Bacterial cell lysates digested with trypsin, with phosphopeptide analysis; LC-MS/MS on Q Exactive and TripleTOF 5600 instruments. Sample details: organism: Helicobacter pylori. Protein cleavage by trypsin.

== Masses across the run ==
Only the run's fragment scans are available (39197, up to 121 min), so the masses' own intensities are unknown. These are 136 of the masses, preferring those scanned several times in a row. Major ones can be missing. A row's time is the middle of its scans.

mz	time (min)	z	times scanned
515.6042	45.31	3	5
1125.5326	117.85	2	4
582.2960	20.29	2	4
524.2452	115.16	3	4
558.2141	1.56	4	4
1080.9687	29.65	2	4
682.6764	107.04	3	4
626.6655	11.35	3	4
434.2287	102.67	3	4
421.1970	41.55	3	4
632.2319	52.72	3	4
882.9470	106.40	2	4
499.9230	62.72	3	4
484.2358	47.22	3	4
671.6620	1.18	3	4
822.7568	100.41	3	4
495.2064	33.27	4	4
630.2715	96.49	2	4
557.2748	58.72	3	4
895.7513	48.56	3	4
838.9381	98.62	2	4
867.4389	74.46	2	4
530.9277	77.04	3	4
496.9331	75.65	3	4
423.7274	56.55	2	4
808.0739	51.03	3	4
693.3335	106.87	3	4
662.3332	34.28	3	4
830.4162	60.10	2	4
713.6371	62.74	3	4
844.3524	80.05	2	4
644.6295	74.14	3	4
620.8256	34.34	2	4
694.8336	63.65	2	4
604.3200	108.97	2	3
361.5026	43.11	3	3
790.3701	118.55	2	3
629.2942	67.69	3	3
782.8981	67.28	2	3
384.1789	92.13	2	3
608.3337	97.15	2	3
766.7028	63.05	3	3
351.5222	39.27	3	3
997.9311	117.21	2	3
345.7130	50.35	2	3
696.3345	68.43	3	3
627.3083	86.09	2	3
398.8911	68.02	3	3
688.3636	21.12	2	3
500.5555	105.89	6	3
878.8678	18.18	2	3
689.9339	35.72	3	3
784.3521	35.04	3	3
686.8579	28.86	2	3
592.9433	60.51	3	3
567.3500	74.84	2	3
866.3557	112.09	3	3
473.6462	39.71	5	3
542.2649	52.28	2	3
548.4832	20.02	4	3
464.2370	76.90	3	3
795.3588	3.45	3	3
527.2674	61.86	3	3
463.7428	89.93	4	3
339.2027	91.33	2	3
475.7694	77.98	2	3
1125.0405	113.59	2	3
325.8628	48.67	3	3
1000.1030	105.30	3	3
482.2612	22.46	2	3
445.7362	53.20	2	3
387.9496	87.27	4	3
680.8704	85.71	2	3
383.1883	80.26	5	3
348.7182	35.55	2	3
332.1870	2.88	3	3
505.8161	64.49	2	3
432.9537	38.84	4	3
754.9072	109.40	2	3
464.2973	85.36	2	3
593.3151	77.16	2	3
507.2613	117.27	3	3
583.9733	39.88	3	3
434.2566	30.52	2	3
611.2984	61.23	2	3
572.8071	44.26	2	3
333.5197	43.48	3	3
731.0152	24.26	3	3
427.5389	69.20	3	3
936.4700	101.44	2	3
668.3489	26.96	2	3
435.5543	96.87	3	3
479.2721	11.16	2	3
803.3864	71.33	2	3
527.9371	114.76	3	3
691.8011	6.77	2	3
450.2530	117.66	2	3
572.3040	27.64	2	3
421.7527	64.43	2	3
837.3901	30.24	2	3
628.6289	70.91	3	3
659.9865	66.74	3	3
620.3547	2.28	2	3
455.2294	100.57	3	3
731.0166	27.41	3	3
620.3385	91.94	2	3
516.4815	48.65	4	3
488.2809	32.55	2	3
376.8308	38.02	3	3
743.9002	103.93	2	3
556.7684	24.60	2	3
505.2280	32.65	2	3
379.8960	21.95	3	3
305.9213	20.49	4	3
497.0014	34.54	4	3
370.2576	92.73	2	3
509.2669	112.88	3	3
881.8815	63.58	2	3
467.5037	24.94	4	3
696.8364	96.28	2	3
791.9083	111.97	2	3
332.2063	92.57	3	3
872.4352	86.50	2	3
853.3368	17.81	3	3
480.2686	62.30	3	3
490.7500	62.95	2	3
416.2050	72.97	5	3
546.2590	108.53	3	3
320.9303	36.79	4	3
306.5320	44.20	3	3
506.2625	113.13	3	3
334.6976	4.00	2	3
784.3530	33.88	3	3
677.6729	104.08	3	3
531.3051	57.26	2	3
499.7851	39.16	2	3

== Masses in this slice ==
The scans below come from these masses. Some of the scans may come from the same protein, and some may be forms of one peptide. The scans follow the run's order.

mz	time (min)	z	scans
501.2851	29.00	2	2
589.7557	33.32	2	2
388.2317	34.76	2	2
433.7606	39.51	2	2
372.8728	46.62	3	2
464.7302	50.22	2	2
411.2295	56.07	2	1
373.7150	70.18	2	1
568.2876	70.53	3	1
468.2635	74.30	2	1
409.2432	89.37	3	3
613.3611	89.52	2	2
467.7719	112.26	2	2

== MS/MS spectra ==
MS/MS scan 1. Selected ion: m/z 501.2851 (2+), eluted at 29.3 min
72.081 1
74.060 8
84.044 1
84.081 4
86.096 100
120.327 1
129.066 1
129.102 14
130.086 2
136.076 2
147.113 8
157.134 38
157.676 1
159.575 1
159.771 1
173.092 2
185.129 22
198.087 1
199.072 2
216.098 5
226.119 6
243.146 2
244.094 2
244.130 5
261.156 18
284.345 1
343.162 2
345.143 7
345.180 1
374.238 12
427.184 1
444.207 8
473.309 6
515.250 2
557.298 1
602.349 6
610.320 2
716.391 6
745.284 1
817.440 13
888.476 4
Peak labels: 72.08 [imm(V)]; 74.06 [imm(T)]; 84.04 [imm(E-H2O)]; 84.08 [imm(K-NH3)]; 86.10 [imm(L/I)]; 129.10 [y_1-H2O]; 130.09 [y_1-NH3]; 147.11 [y_1]; 157.13 [a_2]; 173.09 [AT internal]; 185.13 [b_2]; 198.09 [TN-H2O internal]; 216.10 [TN internal]; 243.15 [y_2-H2O]; 244.09 [NE internal]; 244.13 [y_2-NH3]; 261.16 [y_2]; 343.16 [NEV internal]; 345.14 [TNE internal]; 374.24 [y_3]; 444.21 [TNEV internal]; 473.31 [y_4]; 602.35 [y_5]; 610.32 [b_6-H2O]; 716.39 [y_6]; 817.44 [y_7]; 888.48 [y_8]
Peptide call: LATNEVINK (0.99)
Protein: Large ribosomal subunit protein bL9 (rplI, A0AB74KPF0)

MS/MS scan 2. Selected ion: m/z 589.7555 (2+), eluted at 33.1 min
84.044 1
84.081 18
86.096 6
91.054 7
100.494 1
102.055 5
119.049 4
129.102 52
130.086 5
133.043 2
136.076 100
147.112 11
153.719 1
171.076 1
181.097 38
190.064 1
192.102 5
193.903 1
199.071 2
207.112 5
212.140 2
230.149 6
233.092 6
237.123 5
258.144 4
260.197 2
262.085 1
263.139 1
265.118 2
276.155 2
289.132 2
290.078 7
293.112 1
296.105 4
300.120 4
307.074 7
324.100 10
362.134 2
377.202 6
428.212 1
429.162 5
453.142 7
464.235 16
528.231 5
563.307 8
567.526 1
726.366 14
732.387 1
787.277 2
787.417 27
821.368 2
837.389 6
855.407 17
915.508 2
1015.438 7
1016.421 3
Peak labels: 84.04 [imm(E-H2O)]; 84.08 [imm(K-NH3)]; 102.06 [imm(E)]; 129.10 [y_1-H2O]; 130.09 [y_1-NH3]; 133.04 [imm(C(cam))]; 136.08 [imm(Y)]; 147.11 [y_1]; 258.14 [y_2-H2O]; 262.09 [C[Carbamidomethyl]E-CO internal]; 263.14 [YV internal]; 265.12 [EY-CO internal]; 276.16 [y_2]; 290.08 [C[Carbamidomethyl]E internal]; 293.11 [EY internal]; 296.11 [a_2]; 324.10 [b_2]; 377.20 [y_3]; 428.21 [y_7(2+)]; 453.14 [b_3]; 464.24 [y_4]; 563.31 [y_5]; 726.37 [y_6]; 855.41 [y_7]; 1015.44 [y_8]
Peptide call: YC[Carbamidomethyl]EYVSTEK (0.99)
Protein: GDP-L-fucose synthase (fcl, A0AB73RJW8)

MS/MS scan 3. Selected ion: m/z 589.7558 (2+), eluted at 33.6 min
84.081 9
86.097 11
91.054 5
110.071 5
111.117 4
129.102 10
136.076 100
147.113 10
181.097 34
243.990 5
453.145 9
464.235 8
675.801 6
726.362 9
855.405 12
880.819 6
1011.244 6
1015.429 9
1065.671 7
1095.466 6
The same precursor as scan 2. The peaks in common include that scan's b_3, y_1, y_4, y_6, y_7 and y_8.
Peak labels: 84.08 [imm(K-NH3)]; 129.10 [y_1-H2O]; 136.08 [imm(Y)]; 147.11 [y_1]; 453.15 [b_3]; 464.24 [y_4]; 726.36 [y_6]; 855.41 [y_7]; 1015.43 [y_8]
Peptide call: YC[Carbamidomethyl]EYVSTEK (0.99)
Protein: GDP-L-fucose synthase (fcl, A0AB73RJW8)

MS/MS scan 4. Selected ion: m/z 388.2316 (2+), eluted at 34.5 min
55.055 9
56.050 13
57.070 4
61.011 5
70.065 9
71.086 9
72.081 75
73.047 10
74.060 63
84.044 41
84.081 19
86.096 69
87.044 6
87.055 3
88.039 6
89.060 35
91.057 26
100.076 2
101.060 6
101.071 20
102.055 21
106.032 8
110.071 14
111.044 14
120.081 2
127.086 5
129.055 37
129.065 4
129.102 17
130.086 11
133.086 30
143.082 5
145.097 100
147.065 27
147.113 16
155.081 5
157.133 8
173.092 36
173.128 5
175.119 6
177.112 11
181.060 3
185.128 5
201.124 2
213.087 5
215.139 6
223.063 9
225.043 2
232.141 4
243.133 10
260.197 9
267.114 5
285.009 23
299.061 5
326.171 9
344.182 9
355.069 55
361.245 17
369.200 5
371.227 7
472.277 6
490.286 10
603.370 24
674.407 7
Peak labels: 74.06 [a_1]; 84.04 [imm(E-H2O)]; 84.08 [imm(K-NH3)]; 86.10 [imm(L/I)]; 102.06 [imm(E)]; 129.10 [y_1-H2O]; 130.09 [y_1-NH3]; 145.10 [a_2]; 147.11 [y_1]; 155.08 [b_2-H2O]; 173.09 [b_2]; 260.20 [y_2]; 326.17 [LET-H2O internal]; 344.18 [LET internal]; 361.25 [y_3]; 472.28 [y_4-H2O]; 490.29 [y_4]; 603.37 [y_5]; 674.41 [y_6]
Peptide call: TALETLK (0.99)
Protein: a variant or close relative of Threonine synthase (thrC, O24924)

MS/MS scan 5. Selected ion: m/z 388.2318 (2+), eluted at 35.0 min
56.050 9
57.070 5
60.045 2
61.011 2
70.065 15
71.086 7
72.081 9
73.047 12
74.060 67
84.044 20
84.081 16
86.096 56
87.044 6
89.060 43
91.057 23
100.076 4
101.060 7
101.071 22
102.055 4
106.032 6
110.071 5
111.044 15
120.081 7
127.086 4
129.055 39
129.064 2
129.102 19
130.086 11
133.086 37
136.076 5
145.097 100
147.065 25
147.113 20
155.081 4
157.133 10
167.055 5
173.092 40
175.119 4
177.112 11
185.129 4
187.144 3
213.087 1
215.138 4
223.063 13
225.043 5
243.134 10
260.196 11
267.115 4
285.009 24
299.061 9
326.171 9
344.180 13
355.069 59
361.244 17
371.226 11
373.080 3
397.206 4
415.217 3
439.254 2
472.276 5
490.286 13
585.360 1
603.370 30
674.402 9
The same precursor as scan 4. Recurring here: that scan's b_2, y_1, y_2, y_3, y_4, y_5 and y_6.
Peak labels: 74.06 [a_1]; 84.04 [imm(E-H2O)]; 84.08 [imm(K-NH3)]; 86.10 [imm(L/I)]; 102.06 [imm(E)]; 129.10 [y_1-H2O]; 130.09 [y_1-NH3]; 145.10 [a_2]; 147.11 [y_1]; 155.08 [b_2-H2O]; 157.13 [AL-CO internal]; 173.09 [b_2]; 185.13 [AL internal]; 187.14 [TL-CO internal]; 215.14 [TL internal]; 243.13 [LE internal]; 260.20 [y_2]; 326.17 [LET-H2O internal]; 344.18 [LET internal]; 361.24 [y_3]; 397.21 [b_4-H2O]; 415.22 [b_4]; 472.28 [y_4-H2O]; 490.29 [y_4]; 585.36 [y_5-H2O]; 603.37 [y_5]; 674.40 [y_6]
Peptide call: TALETLK (0.99)
Protein: a variant or close relative of Threonine synthase (thrC, O24924)

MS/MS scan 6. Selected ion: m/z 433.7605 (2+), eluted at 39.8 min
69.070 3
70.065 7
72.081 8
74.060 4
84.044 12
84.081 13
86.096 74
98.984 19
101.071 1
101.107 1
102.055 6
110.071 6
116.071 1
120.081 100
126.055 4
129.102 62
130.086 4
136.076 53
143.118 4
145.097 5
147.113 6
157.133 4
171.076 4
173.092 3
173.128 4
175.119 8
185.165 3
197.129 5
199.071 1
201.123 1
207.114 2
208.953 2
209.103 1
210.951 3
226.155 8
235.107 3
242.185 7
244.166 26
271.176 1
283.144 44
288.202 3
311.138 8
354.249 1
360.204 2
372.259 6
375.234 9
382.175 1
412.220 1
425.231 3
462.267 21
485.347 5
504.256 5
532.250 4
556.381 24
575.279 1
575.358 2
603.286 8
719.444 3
Peak labels: 70.07 [imm(P)]; 84.08 [imm(K-NH3)]; 86.10 [imm(L/I)]; 101.11 [imm(K)]; 120.08 [imm(F)]; 129.10 [y_1-H2O]; 130.09 [y_1-NH3]; 136.08 [imm(Y)]; 147.11 [y_1]; 207.11 [YA-CO internal]; 226.16 [y_2-H2O]; 235.11 [YA internal]; 242.19 [LK internal]; 244.17 [y_2]; 283.14 [a_2]; 311.14 [b_2]; 354.25 [y_3-H2O]; 372.26 [y_3]; 382.18 [b_3]; 485.35 [y_4]; 556.38 [y_5]; 719.44 [y_6]
Peptide call: FYALKPK (0.99)
Protein: Threonine synthase (thrC, O24924)

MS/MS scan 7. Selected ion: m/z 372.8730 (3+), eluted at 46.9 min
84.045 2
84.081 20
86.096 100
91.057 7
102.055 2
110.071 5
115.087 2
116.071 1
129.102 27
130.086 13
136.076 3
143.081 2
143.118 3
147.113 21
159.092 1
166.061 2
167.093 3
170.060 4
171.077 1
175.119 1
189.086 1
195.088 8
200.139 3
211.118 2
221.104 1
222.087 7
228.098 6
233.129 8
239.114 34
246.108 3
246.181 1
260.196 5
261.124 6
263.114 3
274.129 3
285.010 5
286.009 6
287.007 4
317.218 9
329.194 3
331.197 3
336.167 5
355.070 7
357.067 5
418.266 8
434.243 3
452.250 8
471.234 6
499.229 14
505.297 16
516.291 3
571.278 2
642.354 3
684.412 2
Peak labels: 84.08 [imm(K-NH3)]; 86.10 [imm(L/I)]; 110.07 [imm(H)]; 129.10 [y_1-H2O]; 130.09 [y_1-NH3]; 136.08 [imm(Y)]; 147.11 [y_1]; 171.08 [ST-H2O internal]; 189.09 [ST internal]; 211.12 [a_2]; 221.10 [b_2-H2O]; 228.10 [STG-H2O internal]; 233.13 [PY-CO internal]; 239.11 [b_2]; 246.11 [STG internal]; 260.20 [y_2]; 261.12 [PY internal]; 317.22 [y_3]; 336.17 [b_3]; 418.27 [y_4]; 471.23 [a_4]; 499.23 [b_4]; 505.30 [y_5]
Peptide call: THPYISTGLK (0.99)
Protein: Diaminopimelate decarboxylase (lysA, B4XMC6)

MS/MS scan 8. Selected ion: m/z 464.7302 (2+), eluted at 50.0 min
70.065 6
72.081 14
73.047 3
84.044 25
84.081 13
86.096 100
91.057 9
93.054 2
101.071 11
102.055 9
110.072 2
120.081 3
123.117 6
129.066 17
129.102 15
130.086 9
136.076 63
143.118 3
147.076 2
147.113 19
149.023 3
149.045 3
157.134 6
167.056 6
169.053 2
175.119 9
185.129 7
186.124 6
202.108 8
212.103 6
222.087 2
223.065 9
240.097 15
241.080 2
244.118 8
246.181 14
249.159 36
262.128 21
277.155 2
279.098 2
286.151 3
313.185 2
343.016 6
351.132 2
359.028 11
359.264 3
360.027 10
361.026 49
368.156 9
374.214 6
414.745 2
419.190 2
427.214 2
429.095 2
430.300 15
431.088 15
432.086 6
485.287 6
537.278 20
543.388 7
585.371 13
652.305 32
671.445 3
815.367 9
Peak labels: 84.04 [imm(Q-NH3)]; 86.10 [imm(L/I)]; 101.07 [imm(Q)]; 136.08 [imm(Y)]; 175.12 [y_1]; 249.16 [a_2]; 277.16 [b_2]; 286.15 [y_2-NH3]; 374.21 [y_3]; 537.28 [y_4]; 652.31 [y_5]; 815.37 [y_6]
Peptide call: LYDYAQR (0.95)
Protein: a variant or close relative of Diaminopimelate decarboxylase (lysA, B4XMC6)

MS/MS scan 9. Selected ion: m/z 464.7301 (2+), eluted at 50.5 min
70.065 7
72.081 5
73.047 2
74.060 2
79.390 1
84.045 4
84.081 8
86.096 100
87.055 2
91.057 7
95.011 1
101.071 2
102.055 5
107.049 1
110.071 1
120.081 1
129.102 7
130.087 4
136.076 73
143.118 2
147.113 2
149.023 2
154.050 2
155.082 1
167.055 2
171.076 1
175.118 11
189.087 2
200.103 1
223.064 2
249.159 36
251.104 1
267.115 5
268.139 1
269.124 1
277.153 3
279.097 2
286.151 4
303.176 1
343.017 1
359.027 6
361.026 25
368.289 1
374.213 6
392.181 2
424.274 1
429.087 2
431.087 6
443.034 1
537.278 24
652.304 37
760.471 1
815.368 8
The same precursor as scan 8. Recurring here: that scan's b_2, y_1, y_3, y_4, y_5 and y_6.
Peak labels: 84.05 [imm(Q-NH3)]; 86.10 [imm(L/I)]; 101.07 [imm(Q)]; 136.08 [imm(Y)]; 175.12 [y_1]; 200.10 [AQ internal]; 249.16 [a_2]; 251.10 [YD-CO internal]; 277.15 [b_2]; 279.10 [YD internal]; 286.15 [y_2-NH3]; 303.18 [y_2]; 374.21 [y_3]; 392.18 [b_3]; 537.28 [y_4]; 652.30 [y_5]; 815.37 [y_6]
Peptide call: LYDYAQR (0.99)
Protein: a variant or close relative of Diaminopimelate decarboxylase (lysA, B4XMC6)

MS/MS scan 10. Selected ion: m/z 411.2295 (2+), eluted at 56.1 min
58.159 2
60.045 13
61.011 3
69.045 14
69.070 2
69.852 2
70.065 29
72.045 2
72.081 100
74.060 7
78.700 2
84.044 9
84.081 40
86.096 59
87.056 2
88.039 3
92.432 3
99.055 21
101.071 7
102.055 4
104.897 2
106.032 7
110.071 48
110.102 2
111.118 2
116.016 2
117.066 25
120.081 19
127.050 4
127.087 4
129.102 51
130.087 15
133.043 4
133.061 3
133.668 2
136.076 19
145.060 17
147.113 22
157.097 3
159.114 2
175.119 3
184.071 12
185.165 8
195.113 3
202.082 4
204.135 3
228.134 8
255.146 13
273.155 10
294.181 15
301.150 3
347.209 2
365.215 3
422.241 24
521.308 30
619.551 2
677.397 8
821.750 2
Peak labels: 60.05 [imm(S)]; 72.08 [imm(V)]; 84.08 [imm(K-NH3)]; 117.07 [a_2]; 120.08 [imm(F)]; 127.05 [b_2-H2O]; 129.10 [y_1-H2O]; 130.09 [y_1-NH3]; 145.06 [b_2]; 147.11 [y_1]; 157.10 [GV internal]; 184.07 [b_3-H2O]; 202.08 [b_3]; 228.13 [VGA internal]; 273.16 [a_4]; 294.18 [y_2]; 301.15 [b_4]; 347.21 [y_3-H2O]; 365.22 [y_3]; 422.24 [y_4]; 521.31 [y_5]; 677.40 [y_7]
Peptide call: GSGVVGAFK (0.99)
Protein: Large ribosomal subunit protein bL9 (rplI, A0AB74KPF0)

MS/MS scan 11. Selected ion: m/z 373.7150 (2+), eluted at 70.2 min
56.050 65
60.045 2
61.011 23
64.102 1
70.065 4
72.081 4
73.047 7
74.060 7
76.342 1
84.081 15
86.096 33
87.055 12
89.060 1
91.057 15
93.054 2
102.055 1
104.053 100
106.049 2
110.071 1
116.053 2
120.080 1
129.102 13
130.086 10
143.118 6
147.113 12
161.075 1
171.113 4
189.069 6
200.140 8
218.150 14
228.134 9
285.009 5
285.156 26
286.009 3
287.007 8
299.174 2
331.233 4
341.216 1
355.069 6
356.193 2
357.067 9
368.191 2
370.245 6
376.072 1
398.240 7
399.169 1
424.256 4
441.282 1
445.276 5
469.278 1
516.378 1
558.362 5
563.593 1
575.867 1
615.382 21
Peak labels: 84.08 [imm(K-NH3)]; 86.10 [imm(L/I)]; 87.06 [imm(N)]; 104.05 [imm(M)]; 129.10 [y_1-H2O]; 130.09 [y_1-NH3]; 143.12 [GL-CO internal]; 147.11 [y_1]; 161.08 [a_2]; 171.11 [GL internal]; 189.07 [b_2]; 200.14 [y_2-H2O]; 218.15 [y_2]; 228.13 [LN internal]; 285.16 [GLN internal]; 299.17 [NIA internal]; 331.23 [y_3]; 341.22 [LNI internal]; 398.24 [GLNI internal]; 399.17 [b_4-NH3]; 445.28 [y_4]; 558.36 [y_5]; 615.38 [y_6]
Peptide call: MGLNIAK (0.99)
Protein: a variant or close relative of Threonine synthase (thrC, O24924)

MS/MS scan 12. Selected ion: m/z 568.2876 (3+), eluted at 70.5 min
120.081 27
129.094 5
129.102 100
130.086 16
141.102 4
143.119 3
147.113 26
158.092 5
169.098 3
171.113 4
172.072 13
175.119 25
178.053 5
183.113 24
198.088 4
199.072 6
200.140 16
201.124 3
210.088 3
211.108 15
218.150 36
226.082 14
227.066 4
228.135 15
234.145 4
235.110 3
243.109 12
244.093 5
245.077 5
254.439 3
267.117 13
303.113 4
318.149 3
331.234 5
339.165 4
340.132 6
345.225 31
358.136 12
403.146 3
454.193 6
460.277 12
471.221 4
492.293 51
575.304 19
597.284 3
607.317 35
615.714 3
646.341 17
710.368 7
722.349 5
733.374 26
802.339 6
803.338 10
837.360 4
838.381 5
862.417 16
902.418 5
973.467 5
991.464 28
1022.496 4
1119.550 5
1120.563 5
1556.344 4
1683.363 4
Peak labels: 129.10 [y_1-H2O]; 130.09 [y_1-NH3]; 147.11 [y_1]; 200.14 [a_2]; 201.12 [y_2-NH3]; 211.11 [b_2-NH3]; 218.15 [y_2]; 228.14 [b_2]; 331.23 [y_3]; 339.17 [b_3-NH3]; 358.14 [NQD internal]; 403.15 [ESAD internal]; 454.19 [b_4-NH3]; 460.28 [y_4]; 471.22 [b_4]; 575.30 [y_5]; 646.34 [y_6]; 733.37 [y_7]; 862.42 [y_8]; 991.46 [y_9]; 1119.55 [y_10]
Peptide call: LNQDIKEESADEIAK (0.99)
Protein: Holliday junction branch migration complex subunit RuvB (ruvB, Q9ZM57)

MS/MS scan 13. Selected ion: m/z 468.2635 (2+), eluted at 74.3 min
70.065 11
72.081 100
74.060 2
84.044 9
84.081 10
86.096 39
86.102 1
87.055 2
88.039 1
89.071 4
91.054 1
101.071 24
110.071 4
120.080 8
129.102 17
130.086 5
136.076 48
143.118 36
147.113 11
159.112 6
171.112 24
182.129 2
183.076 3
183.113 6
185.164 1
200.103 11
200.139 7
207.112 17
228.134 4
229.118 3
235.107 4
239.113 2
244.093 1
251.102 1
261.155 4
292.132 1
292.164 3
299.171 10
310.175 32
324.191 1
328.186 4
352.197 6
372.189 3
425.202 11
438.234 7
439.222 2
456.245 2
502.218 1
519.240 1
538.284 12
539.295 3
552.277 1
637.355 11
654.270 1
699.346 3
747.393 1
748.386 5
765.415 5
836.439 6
Peak labels: 72.08 [imm(V)]; 84.04 [imm(Q-NH3)]; 84.08 [imm(K-NH3)]; 86.10 [imm(L/I)]; 88.04 [imm(D)]; 101.07 [imm(Q)]; 129.10 [y_1-H2O]; 130.09 [y_1-NH3]; 136.08 [imm(Y)]; 143.12 [a_2]; 147.11 [y_1]; 171.11 [b_2]; 200.10 [AQ internal]; 200.14 [QV-CO internal]; 228.13 [QV internal]; 229.12 [LD internal]; 292.16 [y_2-H2O]; 299.17 [b_3]; 310.18 [y_2]; 328.19 [VLD internal]; 425.20 [y_3]; 456.25 [QVLD internal]; 538.28 [y_4]; 637.36 [y_5]; 748.39 [y_6-NH3]; 765.42 [y_6]
Peptide call: VAQVLDYK (0.99)
Protein: GDP-L-fucose synthase (fcl, A0AB73RJW8)

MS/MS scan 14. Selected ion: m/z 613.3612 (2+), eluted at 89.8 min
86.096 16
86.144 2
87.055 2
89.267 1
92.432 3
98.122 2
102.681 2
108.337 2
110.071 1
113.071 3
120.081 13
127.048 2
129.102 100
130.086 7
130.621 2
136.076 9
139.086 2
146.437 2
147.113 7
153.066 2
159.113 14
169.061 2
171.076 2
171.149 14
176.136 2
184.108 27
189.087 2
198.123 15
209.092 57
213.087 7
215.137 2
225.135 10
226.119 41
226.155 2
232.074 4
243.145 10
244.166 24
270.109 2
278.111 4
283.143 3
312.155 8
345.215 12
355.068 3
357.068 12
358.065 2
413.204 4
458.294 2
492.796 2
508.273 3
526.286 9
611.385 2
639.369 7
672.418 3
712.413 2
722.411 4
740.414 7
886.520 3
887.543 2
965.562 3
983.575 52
Peak labels: 86.10 [imm(L/I)]; 87.06 [a_1]; 129.10 [y_1-H2O]; 130.09 [y_1-NH3]; 147.11 [y_1]; 225.14 [b_2-H2O]; 226.12 [b_2-NH3]; 226.16 [y_2-H2O]; 243.15 [b_2]; 244.17 [y_2]; 312.16 [PDV internal]; 345.22 [y_3]; 413.20 [PDVT internal]; 458.29 [y_4]; 526.29 [PDVTL internal]; 639.37 [PDVTLL internal]; 672.42 [y_6]; 886.52 [y_8]; 965.56 [y_9-H2O]; 983.58 [y_9]
Peptide call: NKPDVTLLTPK (0.99)
Protein: GDP-L-fucose synthase (fcl, A0AB73RJW8)

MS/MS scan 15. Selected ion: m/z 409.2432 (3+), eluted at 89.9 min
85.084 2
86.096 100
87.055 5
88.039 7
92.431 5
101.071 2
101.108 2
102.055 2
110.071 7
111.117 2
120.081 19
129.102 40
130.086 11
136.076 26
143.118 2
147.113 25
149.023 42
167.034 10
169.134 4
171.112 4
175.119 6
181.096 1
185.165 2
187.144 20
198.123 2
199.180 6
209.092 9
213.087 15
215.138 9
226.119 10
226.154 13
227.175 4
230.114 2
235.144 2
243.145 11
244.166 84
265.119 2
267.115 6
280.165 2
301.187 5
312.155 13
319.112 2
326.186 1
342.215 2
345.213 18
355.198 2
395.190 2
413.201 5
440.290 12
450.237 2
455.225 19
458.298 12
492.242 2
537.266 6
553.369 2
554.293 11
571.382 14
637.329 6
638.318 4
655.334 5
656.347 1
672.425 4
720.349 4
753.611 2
Same neutral mass as scan 14, in a different charge state and at about the same time. Shared peaks include scan 14's b_2, y_1, y_2, y_3, y_4 and y_6.
Peak labels: 86.10 [imm(L/I)]; 87.06 [a_1]; 88.04 [imm(D)]; 101.11 [imm(K)]; 129.10 [y_1-H2O]; 130.09 [y_1-NH3]; 147.11 [y_1]; 187.14 [TL-CO internal]; 199.18 [LL-CO internal]; 213.09 [PD internal]; 215.14 [TL internal]; 226.12 [b_2-NH3]; 226.15 [y_2-H2O]; 227.18 [LL internal]; 243.15 [b_2]; 244.17 [y_2]; 312.16 [PDV internal]; 345.21 [y_3]; 413.20 [PDVT internal]; 440.29 [y_4-H2O]; 455.23 [b_4]; 458.30 [y_4]; 537.27 [b_5-NH3]; 553.37 [y_5-H2O]; 554.29 [b_5]; 571.38 [y_5]; 637.33 [b_6-H2O]; 638.32 [b_6-NH3]; 655.33 [b_6]; 672.43 [y_6]
Peptide call: NKPDVTLLTPK (0.99)
Protein: GDP-L-fucose synthase (fcl, A0AB73RJW8)

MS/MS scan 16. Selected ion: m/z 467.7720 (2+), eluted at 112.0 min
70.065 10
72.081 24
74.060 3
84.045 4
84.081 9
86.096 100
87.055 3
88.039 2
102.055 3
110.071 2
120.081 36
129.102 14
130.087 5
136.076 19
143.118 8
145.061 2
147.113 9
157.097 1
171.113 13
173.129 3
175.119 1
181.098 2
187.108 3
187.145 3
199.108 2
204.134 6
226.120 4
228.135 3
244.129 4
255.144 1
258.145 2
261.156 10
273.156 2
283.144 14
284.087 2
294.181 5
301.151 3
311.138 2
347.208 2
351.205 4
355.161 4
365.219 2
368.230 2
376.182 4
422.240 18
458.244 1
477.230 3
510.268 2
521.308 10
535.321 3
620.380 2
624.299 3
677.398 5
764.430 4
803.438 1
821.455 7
Relative to scan 10, the neutral mass is about 113.09 Da heavier. Recurring here: that scan's y_1, y_2, y_3, y_4, y_5 and y_7. Shifted by that mass: scan 10's b_2 to 258.15 (b_3 here).
Peak labels: 72.08 [imm(V)]; 84.08 [imm(K-NH3)]; 86.10 [imm(L/I)]; 120.08 [imm(F)]; 129.10 [y_1-H2O]; 130.09 [y_1-NH3]; 143.12 [a_2]; 145.06 [GS internal]; 147.11 [y_1]; 157.10 [GV internal]; 171.11 [b_2]; 226.12 [SGV-H2O internal]; 228.14 [VGA internal]; 244.13 [SGV internal]; 258.15 [b_3]; 261.16 [y_5(2+)]; 294.18 [y_2]; 301.15 [GSGV internal]; 347.21 [y_3-H2O]; 365.22 [y_3]; 422.24 [y_4]; 521.31 [y_5]; 620.38 [y_6]; 677.40 [y_7]; 764.43 [y_8]; 803.44 [y_9-H2O]; 821.46 [y_9]
Peptide call: LGSGVVGAFK (0.99)
Protein: Large ribosomal subunit protein bL9 (rplI, A0AB74KPF0)

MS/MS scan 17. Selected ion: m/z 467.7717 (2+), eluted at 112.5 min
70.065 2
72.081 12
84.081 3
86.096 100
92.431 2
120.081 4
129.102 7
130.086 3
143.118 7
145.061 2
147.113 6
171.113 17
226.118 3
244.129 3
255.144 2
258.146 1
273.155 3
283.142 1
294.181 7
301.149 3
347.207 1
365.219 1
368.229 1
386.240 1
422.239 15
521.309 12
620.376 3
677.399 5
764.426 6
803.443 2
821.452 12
Same precursor as scan 16. The peaks in common include scan 16's y_2, y_3, y_4, y_5, y_6, y_7, y_8 and y_9.
Peak labels: 72.08 [imm(V)]; 84.08 [imm(K-NH3)]; 86.10 [imm(L/I)]; 120.08 [imm(F)]; 129.10 [y_1-H2O]; 130.09 [y_1-NH3]; 143.12 [a_2]; 145.06 [GS internal]; 147.11 [y_1]; 171.11 [b_2]; 226.12 [SGV-H2O internal]; 244.13 [SGV internal]; 258.15 [b_3]; 294.18 [y_2]; 301.15 [GSGV internal]; 347.21 [y_3-H2O]; 365.22 [y_3]; 422.24 [y_4]; 521.31 [y_5]; 620.38 [y_6]; 677.40 [y_7]; 764.43 [y_8]; 803.44 [y_9-H2O]; 821.45 [y_9]
Peptide call: LGSGVVGAFK (0.99)
Protein: Large ribosomal subunit protein bL9 (rplI, A0AB74KPF0)

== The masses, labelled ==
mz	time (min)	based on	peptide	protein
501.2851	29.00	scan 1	LATNEVINK	rplI
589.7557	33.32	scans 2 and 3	YC[Carbamidomethyl]EYVSTEK	fcl
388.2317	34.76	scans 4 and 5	TALETLK	a variant or close relative of thrC
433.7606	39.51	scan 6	FYALKPK	thrC
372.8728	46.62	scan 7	THPYISTGLK	lysA
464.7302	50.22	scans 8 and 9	LYDYAQR	a variant or close relative of lysA
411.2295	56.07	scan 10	GSGVVGAFK	rplI
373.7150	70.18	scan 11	MGLNIAK	a variant or close relative of thrC
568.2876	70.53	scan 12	LNQDIKEESADEIAK	ruvB
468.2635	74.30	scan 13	VAQVLDYK	fcl
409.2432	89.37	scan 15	NKPDVTLLTPK	fcl
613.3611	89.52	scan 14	NKPDVTLLTPK	fcl
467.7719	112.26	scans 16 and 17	LGSGVVGAFK	rplI

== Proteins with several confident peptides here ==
- Scans 1, 10, 16 and 17: 3 peptides of Large ribosomal subunit protein bL9 (rplI, A0AB74KPF0). These scans cover residues 39-47 and 135-144 of its 150 residues.
- Scans 2, 3, 13, 14 and 15: 3 peptides of GDP-L-fucose synthase (fcl, A0AB73RJW8). These scans cover residues 25-35, 146-154 and 252-259 of its 310 residues.
- Scans 4, 5, 6 and 11: 3 peptides of Threonine synthase (thrC, O24924) or of its close relatives.
- Scans 7, 8 and 9: 2 peptides of Diaminopimelate decarboxylase (lysA, B4XMC6) or of its close relatives.